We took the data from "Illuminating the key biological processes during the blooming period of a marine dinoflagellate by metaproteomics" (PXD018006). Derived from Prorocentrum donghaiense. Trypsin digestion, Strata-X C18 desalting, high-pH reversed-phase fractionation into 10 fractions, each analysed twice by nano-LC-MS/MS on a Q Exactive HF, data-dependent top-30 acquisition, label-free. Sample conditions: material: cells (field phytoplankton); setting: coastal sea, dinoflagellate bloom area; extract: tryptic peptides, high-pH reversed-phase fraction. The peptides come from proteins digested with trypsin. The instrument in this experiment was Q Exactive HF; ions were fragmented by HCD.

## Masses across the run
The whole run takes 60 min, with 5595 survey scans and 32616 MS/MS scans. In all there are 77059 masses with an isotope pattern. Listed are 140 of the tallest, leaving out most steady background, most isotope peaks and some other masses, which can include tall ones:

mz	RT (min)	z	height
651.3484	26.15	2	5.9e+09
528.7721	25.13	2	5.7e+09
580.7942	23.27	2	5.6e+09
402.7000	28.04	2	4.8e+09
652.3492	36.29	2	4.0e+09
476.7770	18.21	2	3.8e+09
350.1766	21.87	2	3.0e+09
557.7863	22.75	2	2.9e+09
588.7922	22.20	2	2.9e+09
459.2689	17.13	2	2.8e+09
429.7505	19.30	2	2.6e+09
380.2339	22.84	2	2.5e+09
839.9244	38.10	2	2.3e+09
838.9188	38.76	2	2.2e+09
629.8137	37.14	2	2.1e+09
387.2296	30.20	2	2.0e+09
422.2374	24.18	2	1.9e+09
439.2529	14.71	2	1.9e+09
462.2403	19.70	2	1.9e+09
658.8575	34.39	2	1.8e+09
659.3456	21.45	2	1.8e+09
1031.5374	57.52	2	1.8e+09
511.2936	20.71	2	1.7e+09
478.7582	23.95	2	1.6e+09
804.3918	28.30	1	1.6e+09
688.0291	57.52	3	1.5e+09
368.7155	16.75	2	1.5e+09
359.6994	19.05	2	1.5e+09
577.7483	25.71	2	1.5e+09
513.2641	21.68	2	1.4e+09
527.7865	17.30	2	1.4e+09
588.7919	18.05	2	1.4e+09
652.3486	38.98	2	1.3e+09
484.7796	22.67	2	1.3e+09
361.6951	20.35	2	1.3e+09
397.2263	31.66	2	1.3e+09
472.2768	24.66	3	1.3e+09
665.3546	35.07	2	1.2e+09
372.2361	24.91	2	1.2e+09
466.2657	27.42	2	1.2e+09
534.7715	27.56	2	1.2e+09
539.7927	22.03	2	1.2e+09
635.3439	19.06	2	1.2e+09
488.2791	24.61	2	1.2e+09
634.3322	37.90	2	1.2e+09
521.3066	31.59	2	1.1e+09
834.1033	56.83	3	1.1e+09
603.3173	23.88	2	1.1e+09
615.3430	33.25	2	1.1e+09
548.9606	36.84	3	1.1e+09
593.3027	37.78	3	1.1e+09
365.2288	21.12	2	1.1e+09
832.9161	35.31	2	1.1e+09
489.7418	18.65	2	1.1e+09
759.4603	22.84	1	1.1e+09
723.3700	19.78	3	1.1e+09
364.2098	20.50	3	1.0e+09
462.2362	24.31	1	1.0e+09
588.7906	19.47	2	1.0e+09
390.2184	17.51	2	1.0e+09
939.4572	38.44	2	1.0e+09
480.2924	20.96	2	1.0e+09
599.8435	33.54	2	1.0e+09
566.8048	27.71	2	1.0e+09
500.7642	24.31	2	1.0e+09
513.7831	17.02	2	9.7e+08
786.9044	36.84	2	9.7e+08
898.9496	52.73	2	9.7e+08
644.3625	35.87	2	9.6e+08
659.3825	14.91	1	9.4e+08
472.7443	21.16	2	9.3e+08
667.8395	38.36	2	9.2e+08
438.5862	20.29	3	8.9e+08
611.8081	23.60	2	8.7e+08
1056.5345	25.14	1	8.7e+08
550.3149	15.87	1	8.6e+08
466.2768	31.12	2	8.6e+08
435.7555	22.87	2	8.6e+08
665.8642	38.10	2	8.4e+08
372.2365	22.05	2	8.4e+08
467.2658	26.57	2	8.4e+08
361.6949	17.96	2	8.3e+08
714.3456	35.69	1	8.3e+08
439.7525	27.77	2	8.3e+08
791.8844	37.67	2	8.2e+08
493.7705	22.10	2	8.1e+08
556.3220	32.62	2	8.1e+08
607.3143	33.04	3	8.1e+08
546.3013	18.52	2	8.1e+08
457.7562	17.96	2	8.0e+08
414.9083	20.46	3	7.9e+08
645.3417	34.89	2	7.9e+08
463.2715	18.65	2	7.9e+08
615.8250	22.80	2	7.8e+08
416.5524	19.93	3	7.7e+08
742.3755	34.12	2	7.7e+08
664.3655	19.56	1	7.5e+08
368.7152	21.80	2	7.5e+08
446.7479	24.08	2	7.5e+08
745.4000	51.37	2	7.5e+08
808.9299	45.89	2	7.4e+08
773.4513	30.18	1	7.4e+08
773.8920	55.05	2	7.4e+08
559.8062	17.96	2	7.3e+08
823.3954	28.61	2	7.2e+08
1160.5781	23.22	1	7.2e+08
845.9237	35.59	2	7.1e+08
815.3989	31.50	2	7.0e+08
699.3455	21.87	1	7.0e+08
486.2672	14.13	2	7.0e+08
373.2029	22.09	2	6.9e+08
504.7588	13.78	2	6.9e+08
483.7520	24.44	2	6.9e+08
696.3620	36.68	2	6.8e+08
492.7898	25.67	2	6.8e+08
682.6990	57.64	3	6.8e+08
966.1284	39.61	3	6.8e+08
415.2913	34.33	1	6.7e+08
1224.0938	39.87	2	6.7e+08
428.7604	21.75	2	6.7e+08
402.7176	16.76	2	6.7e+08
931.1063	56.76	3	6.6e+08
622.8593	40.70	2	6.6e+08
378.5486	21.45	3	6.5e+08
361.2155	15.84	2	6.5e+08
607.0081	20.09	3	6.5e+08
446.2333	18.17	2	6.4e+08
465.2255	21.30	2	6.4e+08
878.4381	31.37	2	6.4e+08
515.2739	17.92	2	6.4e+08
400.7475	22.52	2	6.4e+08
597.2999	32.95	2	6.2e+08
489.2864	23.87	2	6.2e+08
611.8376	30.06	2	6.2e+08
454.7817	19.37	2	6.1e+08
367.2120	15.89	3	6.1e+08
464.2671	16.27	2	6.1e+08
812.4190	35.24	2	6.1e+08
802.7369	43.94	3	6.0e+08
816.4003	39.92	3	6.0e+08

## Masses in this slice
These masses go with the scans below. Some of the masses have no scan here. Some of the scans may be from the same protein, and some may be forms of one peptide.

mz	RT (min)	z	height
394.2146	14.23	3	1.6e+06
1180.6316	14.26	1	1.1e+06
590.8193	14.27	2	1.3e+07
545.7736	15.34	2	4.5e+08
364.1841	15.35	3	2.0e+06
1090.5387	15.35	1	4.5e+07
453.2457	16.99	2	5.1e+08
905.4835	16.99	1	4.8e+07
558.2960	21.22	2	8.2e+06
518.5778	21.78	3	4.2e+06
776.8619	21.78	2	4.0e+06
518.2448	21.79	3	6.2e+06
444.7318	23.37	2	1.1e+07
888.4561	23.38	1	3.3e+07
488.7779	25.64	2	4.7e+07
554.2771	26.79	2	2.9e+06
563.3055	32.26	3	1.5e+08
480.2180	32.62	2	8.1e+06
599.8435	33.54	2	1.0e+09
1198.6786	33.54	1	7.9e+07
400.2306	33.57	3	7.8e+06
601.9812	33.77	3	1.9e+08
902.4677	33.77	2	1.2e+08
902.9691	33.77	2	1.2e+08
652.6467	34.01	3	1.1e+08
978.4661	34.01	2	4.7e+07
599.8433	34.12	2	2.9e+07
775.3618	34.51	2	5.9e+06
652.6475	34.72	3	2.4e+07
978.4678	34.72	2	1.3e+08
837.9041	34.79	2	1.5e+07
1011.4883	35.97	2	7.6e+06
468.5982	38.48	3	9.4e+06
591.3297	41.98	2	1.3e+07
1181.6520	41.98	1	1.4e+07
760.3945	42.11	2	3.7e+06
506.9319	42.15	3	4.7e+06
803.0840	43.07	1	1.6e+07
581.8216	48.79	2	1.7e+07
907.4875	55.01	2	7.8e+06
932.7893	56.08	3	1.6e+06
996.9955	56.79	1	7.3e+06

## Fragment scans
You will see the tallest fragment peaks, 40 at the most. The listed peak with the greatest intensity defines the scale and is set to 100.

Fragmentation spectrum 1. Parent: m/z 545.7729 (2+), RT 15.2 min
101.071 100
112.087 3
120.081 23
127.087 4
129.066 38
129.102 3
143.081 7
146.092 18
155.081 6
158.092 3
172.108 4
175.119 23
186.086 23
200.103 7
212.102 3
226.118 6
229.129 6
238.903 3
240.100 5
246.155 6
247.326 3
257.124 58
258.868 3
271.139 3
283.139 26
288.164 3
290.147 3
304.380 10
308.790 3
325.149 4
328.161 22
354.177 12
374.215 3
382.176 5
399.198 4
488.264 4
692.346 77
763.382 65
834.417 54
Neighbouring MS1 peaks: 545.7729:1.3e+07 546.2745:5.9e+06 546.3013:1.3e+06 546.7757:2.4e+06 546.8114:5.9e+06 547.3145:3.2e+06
Identified fragments: 101.07 is a2 | 692.35 is y6 | 763.38 is y7 | 257.12 is b3 | 834.42 is y8 | 129.07 is b2 | 175.12 is y1 | 186.09 is int. GQ | 120.08 is Imm-F | 328.16 is b4 | 143.08 is int. AA | 200.10 is int. QA | 229.13 is a3 | 246.16 is y2 | 382.18 is b5-17 | 240.10 is b3-17 | 172.11 is int. QA-28 | 399.20 is b5 | 112.09 is Imm-R-17 | 374.22 is y3 | 271.14 is int. QAA | 290.15 is int. AAF | 158.09 is y1-17
Interpretation: AGQAAFGNQAR
Conf.: secure, 99%

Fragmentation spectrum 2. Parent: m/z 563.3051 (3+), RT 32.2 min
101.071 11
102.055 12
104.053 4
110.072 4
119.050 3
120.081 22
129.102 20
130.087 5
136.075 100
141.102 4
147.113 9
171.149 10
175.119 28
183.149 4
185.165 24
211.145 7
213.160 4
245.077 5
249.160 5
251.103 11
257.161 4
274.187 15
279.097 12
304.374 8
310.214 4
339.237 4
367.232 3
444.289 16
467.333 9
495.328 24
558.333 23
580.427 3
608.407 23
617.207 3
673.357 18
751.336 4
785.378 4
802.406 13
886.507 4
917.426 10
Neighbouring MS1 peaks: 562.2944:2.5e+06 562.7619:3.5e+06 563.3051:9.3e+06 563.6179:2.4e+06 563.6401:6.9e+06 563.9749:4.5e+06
Identified fragments: 136.08 is Imm-Y | 175.12 is y1 | 495.33 is b5 | 185.17 is int. VI-28 | 558.33 is y5 | 608.41 is b6 | 673.36 is y6 | 444.29 is y4 | 274.19 is y2 | 802.41 is y7 | 279.10 is int. YD | 102.06 is Imm-E | 251.10 is int. YD-28 | 917.43 is y8 | 467.33 is a5 | 245.08 is int. DE | 785.38 is y7-17 | 257.16 is y2-17 | 886.51 is b8 | 213.16 is int. VI
Interpretation: K[Methyl]GPVVIYDEDNGIVR
Conf.: uncertain, 40%

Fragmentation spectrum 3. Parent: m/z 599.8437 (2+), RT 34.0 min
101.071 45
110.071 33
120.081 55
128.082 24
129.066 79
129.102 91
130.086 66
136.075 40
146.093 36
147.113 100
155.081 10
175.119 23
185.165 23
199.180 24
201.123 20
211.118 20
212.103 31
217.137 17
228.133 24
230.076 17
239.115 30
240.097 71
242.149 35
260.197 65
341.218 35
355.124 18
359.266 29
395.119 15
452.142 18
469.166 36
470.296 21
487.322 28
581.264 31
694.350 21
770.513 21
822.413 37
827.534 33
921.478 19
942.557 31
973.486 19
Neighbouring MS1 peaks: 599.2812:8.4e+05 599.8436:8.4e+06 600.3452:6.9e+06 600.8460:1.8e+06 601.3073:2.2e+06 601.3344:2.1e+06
Identified fragments: 147.11 is y1 | 129.10 is y1-18 | 240.10 is b2-17 | 130.09 is y1-17 | 260.20 is y2 | 101.07 is a1 | 822.41 is b8-18 | 469.17 is b5-17 | 341.22 is int. IQV | 242.15 is int. IQ | 827.53 is y8 | 942.56 is y9 | 581.26 is b6-18 | 239.12 is b2-18 | 359.27 is y3 | 487.32 is y4 | 228.13 is int. QV | 470.30 is y4-17 | 694.35 is b7-18 | 770.51 is y7 | 921.48 is b9-18 | 355.12 is b3-17 | 230.08 is int. DGG
Interpretation: QQDGGIIQVLK
Conf.: secure, 99%

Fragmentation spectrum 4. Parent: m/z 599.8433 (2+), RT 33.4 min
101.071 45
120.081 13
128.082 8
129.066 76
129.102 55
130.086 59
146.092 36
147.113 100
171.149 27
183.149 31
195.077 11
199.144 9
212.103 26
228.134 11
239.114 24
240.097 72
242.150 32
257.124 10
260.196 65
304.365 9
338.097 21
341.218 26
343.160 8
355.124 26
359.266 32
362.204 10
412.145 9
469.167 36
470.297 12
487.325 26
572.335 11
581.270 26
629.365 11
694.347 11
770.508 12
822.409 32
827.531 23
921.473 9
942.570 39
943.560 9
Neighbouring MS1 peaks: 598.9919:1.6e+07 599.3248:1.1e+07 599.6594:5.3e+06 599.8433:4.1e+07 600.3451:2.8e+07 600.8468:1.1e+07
Same precursor as scan 3. The peaks in common include scan 3's y1, y2, y3, y4, y7, y8 and y9.
Identified fragments: 147.11 is y1 | 240.10 is b2-17 | 260.20 is y2 | 130.09 is y1-17 | 129.10 is y1-18 | 101.07 is a1 | 942.57 is y9 | 469.17 is b5-17 | 242.15 is int. IQ | 359.27 is y3 | 822.41 is b8-18 | 341.22 is int. IQV | 355.12 is b3-17 | 487.33 is y4 | 581.27 is b6-18 | 239.11 is b2-18 | 827.53 is y8 | 470.30 is y4-17 | 770.51 is y7 | 694.35 is b7-18 | 228.13 is int. QV | 257.12 is b2 | 412.15 is b4-17 | 921.47 is b9-18 | 343.16 is int. DGGI
Interpretation: QQDGGIIQVLK
Conf.: secure, 99%

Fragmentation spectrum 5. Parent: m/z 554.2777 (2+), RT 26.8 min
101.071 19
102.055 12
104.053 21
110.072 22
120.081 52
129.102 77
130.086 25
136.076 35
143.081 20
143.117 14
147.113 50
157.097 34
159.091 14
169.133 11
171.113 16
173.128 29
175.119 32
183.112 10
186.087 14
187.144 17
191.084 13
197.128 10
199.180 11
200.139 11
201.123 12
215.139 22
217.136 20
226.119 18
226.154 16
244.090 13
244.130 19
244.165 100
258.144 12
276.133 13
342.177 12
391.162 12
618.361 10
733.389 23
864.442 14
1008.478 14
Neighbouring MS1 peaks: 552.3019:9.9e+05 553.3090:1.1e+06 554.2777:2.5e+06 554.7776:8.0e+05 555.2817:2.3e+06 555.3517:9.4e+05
Identified fragments: 244.17 is y2 | 129.10 is a2 | 120.08 is Imm-F | 147.11 is y1 | 157.10 is b2 | 130.09 is y1-17 | 733.39 is y7 | 104.05 is Imm-M | 244.13 is b3 | 226.12 is b3-18 | 226.15 is y2-18 | 1008.48 is y10 | 244.09 is int. DGA | 276.13 is int. GAF | 391.16 is int. DGAF | 169.13 is int. VP-28 | 197.13 is int. VP | 618.36 is y6
Interpretation: VGSMDGAFVPK
Conf.: secure, 99%

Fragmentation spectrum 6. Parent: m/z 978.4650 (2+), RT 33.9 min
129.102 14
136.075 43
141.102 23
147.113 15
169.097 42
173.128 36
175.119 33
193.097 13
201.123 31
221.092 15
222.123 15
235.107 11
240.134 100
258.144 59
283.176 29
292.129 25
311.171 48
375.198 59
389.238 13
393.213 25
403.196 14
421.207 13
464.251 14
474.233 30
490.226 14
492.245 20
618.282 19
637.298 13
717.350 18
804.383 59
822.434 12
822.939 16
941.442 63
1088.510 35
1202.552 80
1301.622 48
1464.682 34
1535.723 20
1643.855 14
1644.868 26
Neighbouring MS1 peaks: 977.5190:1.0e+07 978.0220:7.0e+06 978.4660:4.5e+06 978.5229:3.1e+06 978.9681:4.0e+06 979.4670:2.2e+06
Identified fragments: 240.13 is b3-18 | 1202.55 is y10 | 941.44 is y8 | 258.14 is b3 | 375.20 is y3 | 804.38 is y7 | 1301.62 is y11 | 136.08 is Imm-Y | 173.13 is a2 | 1088.51 is y9 | 1464.68 is y12 | 175.12 is y1 | 201.12 is b2 | 474.23 is b5-18 | 292.13 is int. GYA | 393.21 is a4 | 1535.72 is y13 | 492.25 is b5 | 618.28 is y5 | 717.35 is y6 | 221.09 is int. GY | 490.23 is y4 | 464.25 is a5 | 403.20 is b4-18 | 637.30 is b6-18 | 193.10 is int. GY-28 | 421.21 is b4 | 235.11 is int. YA
Interpretation: SLGYAYVNFHSVQDAER
Conf.: secure, 99%

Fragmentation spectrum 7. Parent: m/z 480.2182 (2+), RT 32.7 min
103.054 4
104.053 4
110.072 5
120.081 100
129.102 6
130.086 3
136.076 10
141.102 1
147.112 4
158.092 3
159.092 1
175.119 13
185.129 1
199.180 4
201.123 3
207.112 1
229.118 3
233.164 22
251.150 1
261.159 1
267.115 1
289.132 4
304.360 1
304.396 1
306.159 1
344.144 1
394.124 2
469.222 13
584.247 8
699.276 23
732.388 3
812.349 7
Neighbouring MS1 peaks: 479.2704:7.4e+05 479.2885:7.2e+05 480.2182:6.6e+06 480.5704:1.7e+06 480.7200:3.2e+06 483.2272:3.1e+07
Identified fragments: 120.08 is Imm-F | 699.28 is y5 | 233.16 is a2 | 469.22 is y3 | 175.12 is y1 | 136.08 is Imm-Y | 584.25 is y4 | 289.13 is y2-17 | 104.05 is Imm-M | 158.09 is y1-17 | 201.12 is int. LD-28 | 229.12 is int. LD | 394.12 is int. DDY | 261.16 is b2 | 306.16 is y2 | 344.14 is int. LDD
Interpretation: FLDDYMR
Conf.: secure, 99%

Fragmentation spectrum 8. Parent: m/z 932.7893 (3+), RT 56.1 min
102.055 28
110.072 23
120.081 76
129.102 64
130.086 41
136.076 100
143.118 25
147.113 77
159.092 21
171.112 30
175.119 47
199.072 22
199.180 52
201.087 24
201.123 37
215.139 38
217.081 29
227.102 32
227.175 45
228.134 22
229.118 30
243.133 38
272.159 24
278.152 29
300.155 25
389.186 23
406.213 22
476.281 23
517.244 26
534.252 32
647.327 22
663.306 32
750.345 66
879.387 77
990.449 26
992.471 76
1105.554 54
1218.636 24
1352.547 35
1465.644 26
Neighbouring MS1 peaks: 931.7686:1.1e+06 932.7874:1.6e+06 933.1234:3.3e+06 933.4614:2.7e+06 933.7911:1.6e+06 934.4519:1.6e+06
Identified fragments: 147.11 is y1 | 879.39 is y7 | 992.47 is y8 | 750.35 is y6 | 129.10 is y1-18 | 1105.55 is y9 | 199.18 is int. LL-28 | 227.18 is int. LL | 130.09 is y1-17 | 243.13 is int. LE | 215.14 is b2 | 1352.55 is b12 | 663.31 is y5 | 278.15 is y2 | 217.08 is int. SE | 102.06 is Imm-E | 1465.64 is b13 | 517.24 is y4-17 | 1218.64 is y10 | 272.16 is b3 | 389.19 is y3-17 | 406.21 is y3 | 199.07 is int. SE-18 | 647.33 is b6
Interpretation: ITGMMLEMDNSELLILLESEQQMK
Conf.: secure, 99%

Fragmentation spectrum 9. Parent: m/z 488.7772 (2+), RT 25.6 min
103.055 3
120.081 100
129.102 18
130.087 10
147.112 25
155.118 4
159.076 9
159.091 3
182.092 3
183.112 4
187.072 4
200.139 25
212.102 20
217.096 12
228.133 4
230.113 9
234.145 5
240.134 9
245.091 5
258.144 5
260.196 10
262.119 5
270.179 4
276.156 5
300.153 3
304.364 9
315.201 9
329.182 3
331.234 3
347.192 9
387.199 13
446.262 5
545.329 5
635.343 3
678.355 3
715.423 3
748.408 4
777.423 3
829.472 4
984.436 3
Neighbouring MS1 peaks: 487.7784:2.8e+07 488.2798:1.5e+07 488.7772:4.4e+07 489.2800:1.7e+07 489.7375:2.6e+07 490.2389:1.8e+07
Identified fragments: 120.08 is Imm-F | 147.11 is y1 | 129.10 is y1-18 | 130.09 is y1-17 | 347.19 is y3 | 545.33 is y5 | 262.12 is b2 | 258.14 is y2-18 | 245.09 is b2-17 | 276.16 is y2 | 446.26 is y4 | 270.18 is int. GLV | 829.47 is y8 | 300.15 is int. VAE | 329.18 is y3-18
Interpretation: FNGLVVAEK
Conf.: secure, 99%

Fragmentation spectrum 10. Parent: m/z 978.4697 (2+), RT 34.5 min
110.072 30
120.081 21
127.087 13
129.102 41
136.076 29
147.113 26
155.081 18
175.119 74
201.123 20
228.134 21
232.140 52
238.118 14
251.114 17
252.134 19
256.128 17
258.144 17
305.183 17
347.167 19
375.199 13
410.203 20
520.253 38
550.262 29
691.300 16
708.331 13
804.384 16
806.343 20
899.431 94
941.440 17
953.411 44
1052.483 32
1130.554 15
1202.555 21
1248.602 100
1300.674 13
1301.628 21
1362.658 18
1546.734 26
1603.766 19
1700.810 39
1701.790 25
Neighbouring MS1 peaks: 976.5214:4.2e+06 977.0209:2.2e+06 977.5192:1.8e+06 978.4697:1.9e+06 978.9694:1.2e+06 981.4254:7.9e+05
Same precursor as scan 6. Recurring here: scan 6's b2, b3, y1, y3, y7, y8, y10 and y11.
Identified fragments: 175.12 is y1 | 110.07 is Imm-H | 136.08 is Imm-Y | 1301.63 is y11 | 120.08 is Imm-F | 1202.56 is y10 | 201.12 is b2 | 258.14 is b3 | 941.44 is y8 | 804.38 is y7 | 375.20 is y3
Interpretation: SLGYAYVNFHSVQDAER
Conf.: secure, 99%

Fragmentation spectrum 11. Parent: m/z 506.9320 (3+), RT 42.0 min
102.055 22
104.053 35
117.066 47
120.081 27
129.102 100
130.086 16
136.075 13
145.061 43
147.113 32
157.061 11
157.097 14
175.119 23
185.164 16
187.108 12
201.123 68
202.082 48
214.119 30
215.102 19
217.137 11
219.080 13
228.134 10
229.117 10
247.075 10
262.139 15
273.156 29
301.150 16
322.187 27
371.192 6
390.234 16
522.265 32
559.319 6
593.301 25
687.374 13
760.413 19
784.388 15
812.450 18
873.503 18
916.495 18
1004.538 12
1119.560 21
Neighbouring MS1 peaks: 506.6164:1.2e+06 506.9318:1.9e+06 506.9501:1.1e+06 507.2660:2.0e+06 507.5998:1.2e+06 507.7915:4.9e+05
Identified fragments: 129.10 is y1-18 | 202.08 is b3 | 117.07 is a2 | 145.06 is b2 | 104.05 is Imm-M | 147.11 is y1 | 214.12 is int. GGV | 273.16 is a4 | 102.06 is Imm-E | 1119.56 is y9 | 760.41 is y6 | 873.50 is y7 | 130.09 is y1-17 | 390.23 is y3 | 301.15 is b4 | 262.14 is y2 | 187.11 is y3-17^2 | 1004.54 is y8 | 371.19 is int. LEQ
Interpretation: SGGVVDMLEQLKDK
Conf.: secure, 99%

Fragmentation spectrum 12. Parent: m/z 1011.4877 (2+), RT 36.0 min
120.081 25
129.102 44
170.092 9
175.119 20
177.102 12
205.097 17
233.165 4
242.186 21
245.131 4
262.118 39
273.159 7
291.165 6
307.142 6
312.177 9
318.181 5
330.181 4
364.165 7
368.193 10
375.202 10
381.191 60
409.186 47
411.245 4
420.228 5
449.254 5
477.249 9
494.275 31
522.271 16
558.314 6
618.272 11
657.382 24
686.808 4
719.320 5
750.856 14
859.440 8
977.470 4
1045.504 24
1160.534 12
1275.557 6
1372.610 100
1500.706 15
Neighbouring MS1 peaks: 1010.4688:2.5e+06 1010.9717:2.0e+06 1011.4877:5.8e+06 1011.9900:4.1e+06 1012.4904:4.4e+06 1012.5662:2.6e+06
Identified fragments: 1372.61 is y12 | 381.19 is a4 | 409.19 is b4 | 262.12 is b3 | 494.28 is a5 | 120.08 is Imm-F | 1045.50 is y9 | 242.19 is int. IK | 175.12 is y1 | 205.10 is b2 | 522.27 is b5 | 1500.71 is y13 | 750.86 is y13^2 | 1160.53 is y10 | 177.10 is a2 | 312.18 is y2 | 1275.56 is y11 | 318.18 is int. GFI | 686.81 is y12^2 | 977.47 is b9
Interpretation: GFGFIKPDDGSDDVFLHR
Conf.: favoured, 75%

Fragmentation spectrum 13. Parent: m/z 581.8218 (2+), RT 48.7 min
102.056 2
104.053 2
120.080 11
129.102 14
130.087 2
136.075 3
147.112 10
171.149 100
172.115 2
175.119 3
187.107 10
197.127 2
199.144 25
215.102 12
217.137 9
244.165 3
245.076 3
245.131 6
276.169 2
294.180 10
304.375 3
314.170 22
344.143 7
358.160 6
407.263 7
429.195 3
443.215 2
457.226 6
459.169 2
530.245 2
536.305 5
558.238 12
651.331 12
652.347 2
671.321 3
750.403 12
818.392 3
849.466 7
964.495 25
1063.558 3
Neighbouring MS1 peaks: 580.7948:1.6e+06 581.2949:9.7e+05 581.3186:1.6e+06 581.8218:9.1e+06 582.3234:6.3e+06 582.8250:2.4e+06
Identified fragments: 171.15 is a2 | 964.50 is y8 | 199.14 is b2 | 314.17 is b3 | 129.10 is y1-18 | 750.40 is y6 | 215.10 is int. VD | 651.33 is y5 | 120.08 is Imm-F | 294.18 is y2 | 187.11 is int. VD-28 | 147.11 is y1 | 849.47 is y7 | 344.14 is int. VDE | 407.26 is y3 | 358.16 is int. DEL | 457.23 is int. VDEL | 536.31 is y4 | 245.08 is int. DE | 429.20 is int. DVVD | 1063.56 is y9 | 130.09 is y1-17 | 276.17 is y2-18 | 102.06 is Imm-E | 443.22 is int. VVDE
Interpretation: VVDVVDELFK
Conf.: secure, 99%

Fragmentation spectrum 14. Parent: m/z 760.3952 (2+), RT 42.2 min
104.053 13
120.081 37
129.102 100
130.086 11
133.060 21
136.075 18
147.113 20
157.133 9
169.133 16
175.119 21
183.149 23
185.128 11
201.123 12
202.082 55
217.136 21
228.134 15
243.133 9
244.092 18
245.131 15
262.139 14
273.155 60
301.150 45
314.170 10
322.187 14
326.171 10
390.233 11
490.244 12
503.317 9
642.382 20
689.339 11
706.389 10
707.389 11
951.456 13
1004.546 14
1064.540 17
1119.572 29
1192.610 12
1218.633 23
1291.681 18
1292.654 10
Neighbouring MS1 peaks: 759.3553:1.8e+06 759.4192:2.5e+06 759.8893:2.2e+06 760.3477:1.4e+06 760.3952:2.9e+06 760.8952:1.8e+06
Identified fragments: 129.10 is y1-18 | 273.16 is a4 | 202.08 is b3 | 301.15 is b4 | 1119.57 is y9 | 1218.63 is y10 | 147.11 is y1 | 262.14 is y2 | 1004.55 is y8 | 104.05 is Imm-M | 130.09 is y1-17 | 390.23 is y3 | 314.17 is int. VVD | 503.32 is y4
Interpretation: SGGVVDMLEQLKDK picked at isotope +1
Conf.: secure, 99%

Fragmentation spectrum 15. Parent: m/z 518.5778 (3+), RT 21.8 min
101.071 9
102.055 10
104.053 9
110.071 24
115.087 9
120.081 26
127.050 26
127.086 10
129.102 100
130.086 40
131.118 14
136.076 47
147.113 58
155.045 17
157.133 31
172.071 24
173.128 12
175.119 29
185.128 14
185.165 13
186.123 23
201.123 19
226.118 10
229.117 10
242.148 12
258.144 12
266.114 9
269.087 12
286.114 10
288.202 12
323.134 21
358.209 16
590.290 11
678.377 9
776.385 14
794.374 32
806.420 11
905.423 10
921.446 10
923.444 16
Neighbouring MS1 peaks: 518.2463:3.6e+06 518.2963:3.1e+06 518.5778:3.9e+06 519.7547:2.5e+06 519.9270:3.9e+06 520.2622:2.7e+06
Identified fragments: 129.10 is y1-18 | 147.11 is y1 | 136.08 is Imm-Y | 130.09 is y1-17 | 120.08 is Imm-F | 172.07 is b2 | 110.07 is Imm-H | 155.05 is b2-17 | 258.14 is y2-18 | 269.09 is b3-17 | 102.06 is Imm-E | 286.11 is b3 | 101.07 is Imm-Q
Interpretation: GNNVYGPHQFYEK picked at isotope +1
Conf.: favoured, 70%

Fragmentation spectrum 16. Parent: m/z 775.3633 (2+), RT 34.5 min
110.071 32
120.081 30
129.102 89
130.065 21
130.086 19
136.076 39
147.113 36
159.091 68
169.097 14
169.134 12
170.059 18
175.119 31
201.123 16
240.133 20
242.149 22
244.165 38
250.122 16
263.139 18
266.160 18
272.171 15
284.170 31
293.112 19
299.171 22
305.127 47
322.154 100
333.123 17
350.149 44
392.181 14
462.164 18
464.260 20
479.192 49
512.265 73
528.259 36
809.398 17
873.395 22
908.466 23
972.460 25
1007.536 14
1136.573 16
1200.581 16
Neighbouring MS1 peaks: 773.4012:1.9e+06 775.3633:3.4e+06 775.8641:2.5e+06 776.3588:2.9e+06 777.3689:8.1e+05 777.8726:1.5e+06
Identified fragments: 322.15 is a2 | 129.10 is y1-18 | 512.27 is y4 | 159.09 is Imm-W | 479.19 is b3 | 350.15 is b2 | 147.11 is y1 | 110.07 is Imm-H | 284.17 is y2 | 120.08 is Imm-F | 972.46 is y8 | 908.47 is y8-64 | 873.40 is y7 | 130.09 is y1-17 | 266.16 is y2-18 | 809.40 is y7-64 | 1136.57 is y10-64 | 1200.58 is y10 | 1007.54 is y9-64
Interpretation: W[Oxidation]FEVVM[Oxidation]VDPMHK
Conf.: uncertain, 60%

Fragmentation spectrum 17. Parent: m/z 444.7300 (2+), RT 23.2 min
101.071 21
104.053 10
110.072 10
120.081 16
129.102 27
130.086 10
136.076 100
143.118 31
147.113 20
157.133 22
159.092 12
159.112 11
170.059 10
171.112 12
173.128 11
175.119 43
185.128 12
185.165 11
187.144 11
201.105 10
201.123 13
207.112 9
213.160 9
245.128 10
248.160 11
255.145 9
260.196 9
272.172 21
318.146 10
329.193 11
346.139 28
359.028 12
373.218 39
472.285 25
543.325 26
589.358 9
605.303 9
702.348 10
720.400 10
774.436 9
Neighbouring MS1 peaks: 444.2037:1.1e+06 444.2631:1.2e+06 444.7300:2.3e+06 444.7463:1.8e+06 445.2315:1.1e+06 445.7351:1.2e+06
Identified fragments: 136.08 is Imm-Y | 175.12 is y1 | 373.22 is y3 | 143.12 is int. AV-28 | 346.14 is b3 | 543.33 is y5 | 472.29 is y4 | 101.07 is Imm-Q | 272.17 is y2 | 201.12 is int. VT | 171.11 is int. AV | 173.13 is int. VT-28 | 318.15 is a3 | 255.15 is y2-17
Interpretation: [Gln->pyro-Glu]-QAYAVTPR
Conf.: probable, 90%

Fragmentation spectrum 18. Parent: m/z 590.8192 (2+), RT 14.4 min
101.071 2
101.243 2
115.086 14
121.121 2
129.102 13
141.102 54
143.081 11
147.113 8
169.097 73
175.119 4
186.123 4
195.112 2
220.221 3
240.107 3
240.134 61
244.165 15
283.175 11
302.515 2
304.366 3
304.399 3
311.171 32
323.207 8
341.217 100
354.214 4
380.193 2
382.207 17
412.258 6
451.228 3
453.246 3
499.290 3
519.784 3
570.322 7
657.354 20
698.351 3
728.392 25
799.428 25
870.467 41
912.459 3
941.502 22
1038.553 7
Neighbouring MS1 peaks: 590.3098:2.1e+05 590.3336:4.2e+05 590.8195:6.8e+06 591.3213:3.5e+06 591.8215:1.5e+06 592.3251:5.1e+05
Identified fragments: 341.22 is y3 | 169.10 is int. AP | 240.13 is b3 | 141.10 is int. AP-28 | 870.47 is y10 | 311.17 is b4 | 728.39 is y8 | 799.43 is y9 | 941.50 is y11 | 657.35 is y7 | 382.21 is b5 | 244.17 is y2 | 115.09 is a2 | 129.10 is y1-18 | 283.18 is a4 | 143.08 is b2 | 147.11 is y1 | 323.21 is y3-18 | 570.32 is y6 | 1038.55 is y12 | 412.26 is y4 | 354.21 is a5 | 499.29 is y5 | 519.78 is y12^2 | 453.25 is b6 | 195.11 is int. PP
Interpretation: AAPAAAASASAPPK
Conf.: secure, 99%

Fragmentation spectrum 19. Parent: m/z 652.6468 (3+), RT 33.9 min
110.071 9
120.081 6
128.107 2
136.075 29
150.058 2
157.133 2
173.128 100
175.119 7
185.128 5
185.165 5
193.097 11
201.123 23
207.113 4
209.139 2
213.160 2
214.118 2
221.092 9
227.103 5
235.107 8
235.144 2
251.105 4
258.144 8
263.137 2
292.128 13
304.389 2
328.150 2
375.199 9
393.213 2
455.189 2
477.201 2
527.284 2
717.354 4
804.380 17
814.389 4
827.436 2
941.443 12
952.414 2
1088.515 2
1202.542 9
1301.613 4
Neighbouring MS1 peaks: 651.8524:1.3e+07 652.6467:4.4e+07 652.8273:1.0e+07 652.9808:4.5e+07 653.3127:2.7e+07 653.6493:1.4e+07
Same neutral mass as scan 6, in a different charge state and at about the same time. The peaks in common include scan 6's y1, y3, y6, y7, y8, y9, y10 and y11.
Identified fragments: 173.13 is a2 | 136.08 is Imm-Y | 201.12 is b2 | 804.38 is y7 | 292.13 is int. GYA | 941.44 is y8 | 193.10 is int. GY-28 | 1202.54 is y10 | 375.20 is y3 | 221.09 is int. GY | 110.07 is Imm-H | 235.11 is int. YA | 258.14 is b3 | 175.12 is y1 | 120.08 is Imm-F | 717.35 is y6 | 207.11 is int. YA-28 | 1301.61 is y11 | 1088.52 is y9 | 235.14 is int. YV-28 | 455.19 is int. GYAY | 214.12 is int. VN | 263.14 is int. YV
Interpretation: SLGYAYVNFHSVQDAER
Conf.: secure, 99%

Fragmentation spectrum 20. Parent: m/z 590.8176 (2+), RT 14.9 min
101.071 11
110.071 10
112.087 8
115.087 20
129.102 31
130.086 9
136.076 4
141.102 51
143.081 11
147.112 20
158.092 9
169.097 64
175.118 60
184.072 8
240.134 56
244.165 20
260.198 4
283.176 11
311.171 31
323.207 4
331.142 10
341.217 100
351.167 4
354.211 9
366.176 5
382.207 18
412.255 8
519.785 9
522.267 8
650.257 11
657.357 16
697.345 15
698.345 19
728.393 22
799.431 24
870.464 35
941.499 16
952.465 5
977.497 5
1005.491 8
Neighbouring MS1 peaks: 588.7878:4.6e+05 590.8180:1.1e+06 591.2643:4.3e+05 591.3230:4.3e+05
Same precursor as scan 18. Shared peaks include scan 18's y3, y4, y7, y8, y9, y10, y11 and y12^2.
Identified fragments: 341.22 is y3 | 169.10 is int. AP | 240.13 is b3 | 141.10 is int. AP-28 | 870.46 is y10 | 311.17 is b4 | 129.10 is y1-18 | 799.43 is y9 | 728.39 is y8 | 147.11 is y1 | 244.17 is y2 | 115.09 is a2 | 382.21 is b5 | 657.36 is y7 | 941.50 is y11 | 283.18 is a4 | 143.08 is b2 | 354.21 is a5 | 519.79 is y12^2 | 130.09 is y1-17 | 412.26 is y4 | 323.21 is y3-18
Interpretation: AAPAAAASASAPPK
Conf.: secure, 99%

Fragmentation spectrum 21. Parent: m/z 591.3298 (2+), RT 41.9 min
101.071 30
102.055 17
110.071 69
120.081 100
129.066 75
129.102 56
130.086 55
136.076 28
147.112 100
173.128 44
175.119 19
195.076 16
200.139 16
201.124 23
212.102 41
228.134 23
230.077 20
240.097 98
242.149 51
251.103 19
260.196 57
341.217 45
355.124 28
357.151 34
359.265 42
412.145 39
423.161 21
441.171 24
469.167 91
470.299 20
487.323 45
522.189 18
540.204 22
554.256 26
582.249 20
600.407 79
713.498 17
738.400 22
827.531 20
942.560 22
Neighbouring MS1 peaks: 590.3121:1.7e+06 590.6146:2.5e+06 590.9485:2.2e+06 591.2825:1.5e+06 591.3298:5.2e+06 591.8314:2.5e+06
Compared with scan 4, this peptide measures about 17.03 Da lighter. Recurring here: scan 4's y1, y2, y3, y4, y8 and y9. Shifted by that mass: scan 4's b2 to 240.10.
Identified fragments: 147.11 is y1 | 240.10 is b2 | 469.17 is b5 | 600.41 is y5 | 260.20 is y2 | 129.10 is y1-18 | 130.09 is y1-17 | 242.15 is int. IQ | 341.22 is int. IQV | 487.32 is y4 | 359.27 is y3 | 212.10 is a2 | 412.15 is b4 | 101.07 is Imm-Q | 355.12 is b3 | 554.26 is a6 | 441.17 is a5 | 228.13 is int. QV | 942.56 is y9 | 230.08 is int. DGG | 582.25 is b6 | 827.53 is y8 | 470.30 is y4-17 | 713.50 is y6 | 200.14 is int. QV-28
Interpretation: [Gln->pyro-Glu]-QQDGGIIQVLK
Conf.: secure, 99%

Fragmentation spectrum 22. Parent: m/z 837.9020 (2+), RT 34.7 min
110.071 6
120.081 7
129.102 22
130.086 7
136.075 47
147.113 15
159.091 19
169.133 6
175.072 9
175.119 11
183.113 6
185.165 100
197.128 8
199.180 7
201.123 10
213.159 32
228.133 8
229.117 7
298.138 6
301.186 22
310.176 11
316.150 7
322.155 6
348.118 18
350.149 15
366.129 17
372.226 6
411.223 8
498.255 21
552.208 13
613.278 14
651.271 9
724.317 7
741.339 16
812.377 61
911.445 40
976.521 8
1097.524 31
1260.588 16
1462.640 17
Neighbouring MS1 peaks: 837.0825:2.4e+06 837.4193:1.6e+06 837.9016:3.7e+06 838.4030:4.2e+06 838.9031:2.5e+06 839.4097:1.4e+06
Identified fragments: 185.17 is a2 | 812.38 is y7 | 136.08 is Imm-Y | 911.45 is y8 | 213.16 is b2 | 1097.52 is y9 | 129.10 is y1-18 | 498.26 is y4 | 159.09 is Imm-W | 348.12 is int. N[Deamidated]SY-18 | 1462.64 is y12 | 366.13 is int. N[Deamidated]SY | 741.34 is y6 | 1260.59 is y10 | 147.11 is y1 | 350.15 is int. YW | 613.28 is y5 | 552.21 is int. N[Deamidated]SYW | 310.18 is y2 | 201.12 is int. LN[Deamidated]-28 | 411.22 is y3 | 316.15 is int. LN[Deamidated]S | 724.32 is y6-17 | 130.09 is y1-17 | 229.12 is int. LN[Deamidated] | 322.16 is int. YW-28 | 298.14 is int. LN[Deamidated]S-18
Interpretation: VLN[Deamidated]SYWVAQDSTYK
Conf.: secure, 98%

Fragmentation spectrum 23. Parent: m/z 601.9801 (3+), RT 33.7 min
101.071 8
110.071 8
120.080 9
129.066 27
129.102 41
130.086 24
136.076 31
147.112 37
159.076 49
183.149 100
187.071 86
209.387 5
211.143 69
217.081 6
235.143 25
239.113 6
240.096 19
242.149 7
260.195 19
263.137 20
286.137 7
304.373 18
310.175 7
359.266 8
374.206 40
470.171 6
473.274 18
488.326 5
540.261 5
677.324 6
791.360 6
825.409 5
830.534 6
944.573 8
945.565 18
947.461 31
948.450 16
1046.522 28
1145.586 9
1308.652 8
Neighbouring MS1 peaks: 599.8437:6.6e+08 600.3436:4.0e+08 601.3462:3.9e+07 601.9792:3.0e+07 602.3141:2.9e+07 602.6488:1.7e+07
Identified fragments: 183.15 is int. PI-28 | 187.07 is b2 | 211.14 is int. PI | 159.08 is a2 | 129.10 is y1-18 | 374.21 is int. PIY | 147.11 is y1 | 136.08 is Imm-Y | 947.46 is y8 | 1046.52 is y9 | 235.14 is int. YV-28 | 130.09 is y1-17 | 263.14 is int. YV | 473.27 is int. VPIY | 1145.59 is y10 | 1308.65 is y11 | 110.07 is Imm-H | 286.14 is b3 | 310.18 is y2 | 791.36 is y6 | 677.32 is y5 | 239.11 is int. HT | 540.26 is y4
Interpretation: DAVPIYVVGVNHTEYK
Conf.: secure, 99%

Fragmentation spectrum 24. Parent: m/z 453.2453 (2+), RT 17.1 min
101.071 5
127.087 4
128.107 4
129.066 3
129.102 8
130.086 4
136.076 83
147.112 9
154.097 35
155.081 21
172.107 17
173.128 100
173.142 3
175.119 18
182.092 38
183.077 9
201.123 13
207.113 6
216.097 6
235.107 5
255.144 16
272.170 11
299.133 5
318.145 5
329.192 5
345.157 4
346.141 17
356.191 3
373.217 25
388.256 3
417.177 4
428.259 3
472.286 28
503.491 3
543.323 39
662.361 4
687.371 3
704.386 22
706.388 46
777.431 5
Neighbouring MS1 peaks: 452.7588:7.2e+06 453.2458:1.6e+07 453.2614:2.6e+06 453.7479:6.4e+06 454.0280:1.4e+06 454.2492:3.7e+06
Compared with scan 17, the neutral mass is about 17.03 Da heavier. Recurring here: scan 17's y1, y2, y3, y4 and y5.
Identified fragments: 173.13 is int. VT-28 | 136.08 is Imm-Y | 706.39 is y6 | 543.32 is y5 | 182.09 is b2-18 | 472.29 is y4 | 373.22 is y3 | 175.12 is y1 | 346.14 is b3-17 | 172.11 is a2 | 255.14 is y2-17 | 201.12 is int. VT | 272.17 is y2 | 183.08 is b2-17 | 207.11 is int. AY-28 | 101.07 is a1 | 235.11 is int. AY | 777.43 is y7 | 345.16 is b3-18 | 417.18 is b4-17 | 356.19 is y3-17
Interpretation: QAYAVTPR
Conf.: secure, 99%

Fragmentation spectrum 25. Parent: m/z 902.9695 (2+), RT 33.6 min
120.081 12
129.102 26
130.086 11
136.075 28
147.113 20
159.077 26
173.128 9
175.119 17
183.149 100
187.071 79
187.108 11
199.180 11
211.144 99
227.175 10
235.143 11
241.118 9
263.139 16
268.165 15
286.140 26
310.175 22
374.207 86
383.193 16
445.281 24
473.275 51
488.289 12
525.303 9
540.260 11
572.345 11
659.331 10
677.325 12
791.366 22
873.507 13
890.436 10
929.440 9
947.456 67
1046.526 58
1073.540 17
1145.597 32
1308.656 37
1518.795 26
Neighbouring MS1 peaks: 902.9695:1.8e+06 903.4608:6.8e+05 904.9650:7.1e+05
Identified fragments: 183.15 is int. PI-28 | 211.14 is int. PI | 374.21 is int. PIY | 187.07 is b2 | 947.46 is y8 | 1046.53 is y9 | 473.28 is int. VPIY | 1308.66 is y11 | 1145.60 is y10 | 136.08 is Imm-Y | 1518.80 is y13 | 129.10 is y1-18 | 286.14 is b3 | 159.08 is a2 | 791.37 is y6 | 310.18 is y2 | 147.11 is y1 | 383.19 is b4 | 263.14 is int. YV | 268.17 is int. AVP | 677.33 is y5 | 130.09 is y1-17 | 235.14 is int. YV-28 | 540.26 is y4 | 572.35 is int. PIYVV | 890.44 is y7 | 929.44 is y8-18
Interpretation: DAVPIYVVGVNHTEYK picked at isotope +1
Conf.: secure, 99%

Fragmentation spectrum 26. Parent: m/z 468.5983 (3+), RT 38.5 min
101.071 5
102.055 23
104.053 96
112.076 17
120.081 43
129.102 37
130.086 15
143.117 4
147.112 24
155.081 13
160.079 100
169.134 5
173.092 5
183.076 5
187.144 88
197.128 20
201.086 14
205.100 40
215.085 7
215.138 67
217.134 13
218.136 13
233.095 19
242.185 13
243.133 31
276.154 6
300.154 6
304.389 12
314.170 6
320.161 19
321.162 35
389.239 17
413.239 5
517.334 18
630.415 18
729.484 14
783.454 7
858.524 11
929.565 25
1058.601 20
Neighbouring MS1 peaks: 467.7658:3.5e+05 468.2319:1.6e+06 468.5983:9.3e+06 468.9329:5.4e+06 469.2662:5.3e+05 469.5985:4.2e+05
Identified fragments: 104.05 is Imm-M | 205.10 is a2 | 129.10 is y1-18 | 929.57 is y8 | 147.11 is y1 | 102.06 is Imm-E | 1058.60 is y9 | 233.10 is b2 | 630.42 is y5 | 517.33 is y4 | 389.24 is y3 | 130.09 is y1-17 | 729.48 is y6 | 858.52 is y7 | 215.09 is b2-18 | 300.15 is int. AEV | 314.17 is int. LEA | 276.15 is y2 | 413.24 is int. AEVL
Interpretation: MTLEAEVLKLEK
Conf.: secure, 99%

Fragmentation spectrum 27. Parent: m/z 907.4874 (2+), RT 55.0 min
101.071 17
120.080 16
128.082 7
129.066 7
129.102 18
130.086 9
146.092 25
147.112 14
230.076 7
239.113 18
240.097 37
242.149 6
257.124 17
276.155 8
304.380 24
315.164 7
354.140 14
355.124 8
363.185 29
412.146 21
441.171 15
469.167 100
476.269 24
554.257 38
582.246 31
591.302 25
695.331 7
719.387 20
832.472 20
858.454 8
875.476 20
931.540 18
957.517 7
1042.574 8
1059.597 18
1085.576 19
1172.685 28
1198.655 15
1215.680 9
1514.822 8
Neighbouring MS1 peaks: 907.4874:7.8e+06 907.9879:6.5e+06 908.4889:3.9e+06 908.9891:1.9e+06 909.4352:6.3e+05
Identified fragments: none
Interpretation: no confident match

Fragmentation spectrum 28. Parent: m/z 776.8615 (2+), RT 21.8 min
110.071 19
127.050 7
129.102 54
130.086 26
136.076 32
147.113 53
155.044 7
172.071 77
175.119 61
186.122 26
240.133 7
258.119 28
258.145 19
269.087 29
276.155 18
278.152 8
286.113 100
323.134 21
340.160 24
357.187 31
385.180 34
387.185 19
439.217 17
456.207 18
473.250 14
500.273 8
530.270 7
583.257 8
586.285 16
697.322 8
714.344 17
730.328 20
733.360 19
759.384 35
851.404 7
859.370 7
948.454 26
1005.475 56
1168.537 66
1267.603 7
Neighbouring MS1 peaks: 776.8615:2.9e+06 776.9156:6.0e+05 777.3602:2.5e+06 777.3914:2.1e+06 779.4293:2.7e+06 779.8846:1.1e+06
Identified fragments: 286.11 is b3 | 172.07 is b2 | 1168.54 is y9 | 1005.48 is y8 | 129.10 is y1-18 | 147.11 is y1 | 385.18 is b4 | 136.08 is Imm-Y | 357.19 is a4 | 269.09 is b3-17 | 258.12 is a3 | 948.45 is y7 | 130.09 is y1-17 | 110.07 is Imm-H | 258.15 is y2-18 | 276.16 is y2 | 439.22 is y3 | 714.34 is y5 | 586.29 is y4 | 697.32 is y5-17 | 851.40 is y6 | 1267.60 is y10 | 155.04 is b2-17
Interpretation: GNNVYGPHQFYEK
Conf.: secure, 99%

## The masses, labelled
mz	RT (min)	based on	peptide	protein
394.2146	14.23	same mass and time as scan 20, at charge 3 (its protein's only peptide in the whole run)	AAPAAAASASAPPK	CS domain-containing protein (A0ABN9T8X0) (rests on one peptide)
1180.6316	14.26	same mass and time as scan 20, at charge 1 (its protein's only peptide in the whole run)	AAPAAAASASAPPK	CS domain-containing protein (A0ABN9T8X0) (rests on one peptide)
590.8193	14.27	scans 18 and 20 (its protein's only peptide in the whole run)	AAPAAAASASAPPK	CS domain-containing protein (A0ABN9T8X0) (rests on one peptide)
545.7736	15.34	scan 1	AGQAAFGNQAR	Large ribosomal subunit protein uL4 C-terminal domain-containing protein (A0ABN9R6W0)
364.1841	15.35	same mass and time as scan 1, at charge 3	AGQAAFGNQAR	Large ribosomal subunit protein uL4 C-terminal domain-containing protein (A0ABN9R6W0)
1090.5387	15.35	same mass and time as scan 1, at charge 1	AGQAAFGNQAR	Large ribosomal subunit protein uL4 C-terminal domain-containing protein (A0ABN9R6W0)
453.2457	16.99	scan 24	QAYAVTPR	Large ribosomal subunit protein uL4 C-terminal domain-containing protein (A0ABN9R6W0)
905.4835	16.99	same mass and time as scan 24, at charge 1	QAYAVTPR	Large ribosomal subunit protein uL4 C-terminal domain-containing protein (A0ABN9R6W0)
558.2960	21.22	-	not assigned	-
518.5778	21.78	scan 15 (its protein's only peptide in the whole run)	GNNVYGPHQFYEK picked at isotope +1 (uncertain)	NAD-dependent epimerase/dehydratase domain-containing protein (A0ABN9RCG3), if the peptide is right (rests on one peptide)
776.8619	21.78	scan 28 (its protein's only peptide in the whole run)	GNNVYGPHQFYEK	NAD-dependent epimerase/dehydratase domain-containing protein (A0ABN9RCG3) (rests on one peptide)
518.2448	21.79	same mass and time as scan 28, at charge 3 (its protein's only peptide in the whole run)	GNNVYGPHQFYEK	NAD-dependent epimerase/dehydratase domain-containing protein (A0ABN9RCG3) (rests on one peptide)
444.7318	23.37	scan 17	[Gln->pyro-Glu]-QAYAVTPR	Large ribosomal subunit protein uL4 C-terminal domain-containing protein (A0ABN9R6W0)
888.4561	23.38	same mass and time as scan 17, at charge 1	[Gln->pyro-Glu]-QAYAVTPR	Large ribosomal subunit protein uL4 C-terminal domain-containing protein (A0ABN9R6W0)
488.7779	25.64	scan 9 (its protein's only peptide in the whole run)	FNGLVVAEK	GST C-terminal domain-containing protein (A0ABN9USA5) (rests on one peptide)
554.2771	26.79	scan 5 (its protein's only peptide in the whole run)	VGSMDGAFVPK	Aspartate ammonia-lyase (A0ABN9U6A5) (rests on one peptide)
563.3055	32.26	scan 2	K[Methyl]GPVVIYDEDNGIVR (only a guess)	Large ribosomal subunit protein uL4 C-terminal domain-containing protein (A0ABN9R6W0), if the peptide is right
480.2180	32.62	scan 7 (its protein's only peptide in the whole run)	FLDDYMR	Guanylate-binding protein N-terminal domain-containing protein (A0ABN9W9K2) (rests on one peptide)
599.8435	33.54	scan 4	QQDGGIIQVLK	Uncharacterized protein (A0ABN9TVJ8)
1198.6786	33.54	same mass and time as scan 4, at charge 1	QQDGGIIQVLK	Uncharacterized protein (A0ABN9TVJ8)
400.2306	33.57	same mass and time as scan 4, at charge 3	QQDGGIIQVLK	Uncharacterized protein (A0ABN9TVJ8)
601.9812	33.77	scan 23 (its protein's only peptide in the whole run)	DAVPIYVVGVNHTEYK	Glyceraldehyde-3-phosphate dehydrogenase (A0ABN9V9J2) (rests on one peptide)
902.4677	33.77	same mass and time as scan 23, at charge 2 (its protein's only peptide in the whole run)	DAVPIYVVGVNHTEYK	Glyceraldehyde-3-phosphate dehydrogenase (A0ABN9V9J2) (rests on one peptide)
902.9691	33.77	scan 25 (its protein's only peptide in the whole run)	DAVPIYVVGVNHTEYK picked at isotope +1	Glyceraldehyde-3-phosphate dehydrogenase (A0ABN9V9J2) (rests on one peptide)
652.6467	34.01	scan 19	SLGYAYVNFHSVQDAER	Polyadenylate-binding protein (A0ABN9Y406)
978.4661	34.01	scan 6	SLGYAYVNFHSVQDAER	Polyadenylate-binding protein (A0ABN9Y406)
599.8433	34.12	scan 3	QQDGGIIQVLK	Uncharacterized protein (A0ABN9TVJ8)
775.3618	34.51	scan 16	W[Oxidation]FEVVM[Oxidation]VDPMHK (uncertain)	Ribosomal protein L15 (A0ABN9UCV3), if the peptide is right
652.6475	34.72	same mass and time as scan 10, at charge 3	SLGYAYVNFHSVQDAER	Polyadenylate-binding protein (A0ABN9Y406)
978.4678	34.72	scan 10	SLGYAYVNFHSVQDAER	Polyadenylate-binding protein (A0ABN9Y406)
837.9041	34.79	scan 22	VLN[Deamidated]SYWVAQDSTYK	Ribosomal protein L15 (A0ABN9UCV3)
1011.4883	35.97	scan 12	GFGFIKPDDGSDDVFLHR (uncertain)	-
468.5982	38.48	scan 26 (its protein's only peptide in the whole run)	MTLEAEVLKLEK	serine--tRNA ligase (A0ABN9SKM7) (rests on one peptide)
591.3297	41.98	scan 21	[Gln->pyro-Glu]-QQDGGIIQVLK	Uncharacterized protein (A0ABN9TVJ8)
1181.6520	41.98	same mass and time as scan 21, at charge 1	[Gln->pyro-Glu]-QQDGGIIQVLK	Uncharacterized protein (A0ABN9TVJ8)
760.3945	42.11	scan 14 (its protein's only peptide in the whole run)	SGGVVDMLEQLKDK picked at isotope +1	Uncharacterized protein (A0ABN9TIW1) (rests on one peptide)
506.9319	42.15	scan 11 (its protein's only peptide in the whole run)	SGGVVDMLEQLKDK	Uncharacterized protein (A0ABN9TIW1) (rests on one peptide)
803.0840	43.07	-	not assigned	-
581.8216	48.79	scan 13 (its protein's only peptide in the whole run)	VVDVVDELFK	Rhodanese domain-containing protein (A0ABN9U0G5) (rests on one peptide)
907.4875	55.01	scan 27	not assigned	-
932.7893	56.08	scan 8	ITGMMLEMDNSELLILLESEQQMK	Polyadenylate-binding protein (A0ABN9Y406)
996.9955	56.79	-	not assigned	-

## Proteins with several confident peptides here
- Scans 1, 17 and 24: 2 peptides of Large ribosomal subunit protein uL4 C-terminal domain-containing protein (PCOR1329_LOCUS18157, A0ABN9R6W0, Prorocentrum cordatum). These scans cover residues 52-59 and 89-99 of its 403 residues. Scan 2 may belong here too.
- Scans 6, 8, 10 and 19: 2 peptides of Polyadenylate-binding protein (PCOR1329_LOCUS82339, A0ABN9Y406, Prorocentrum cordatum). These scans cover residues 26-42 and 579-602 of its 616 residues.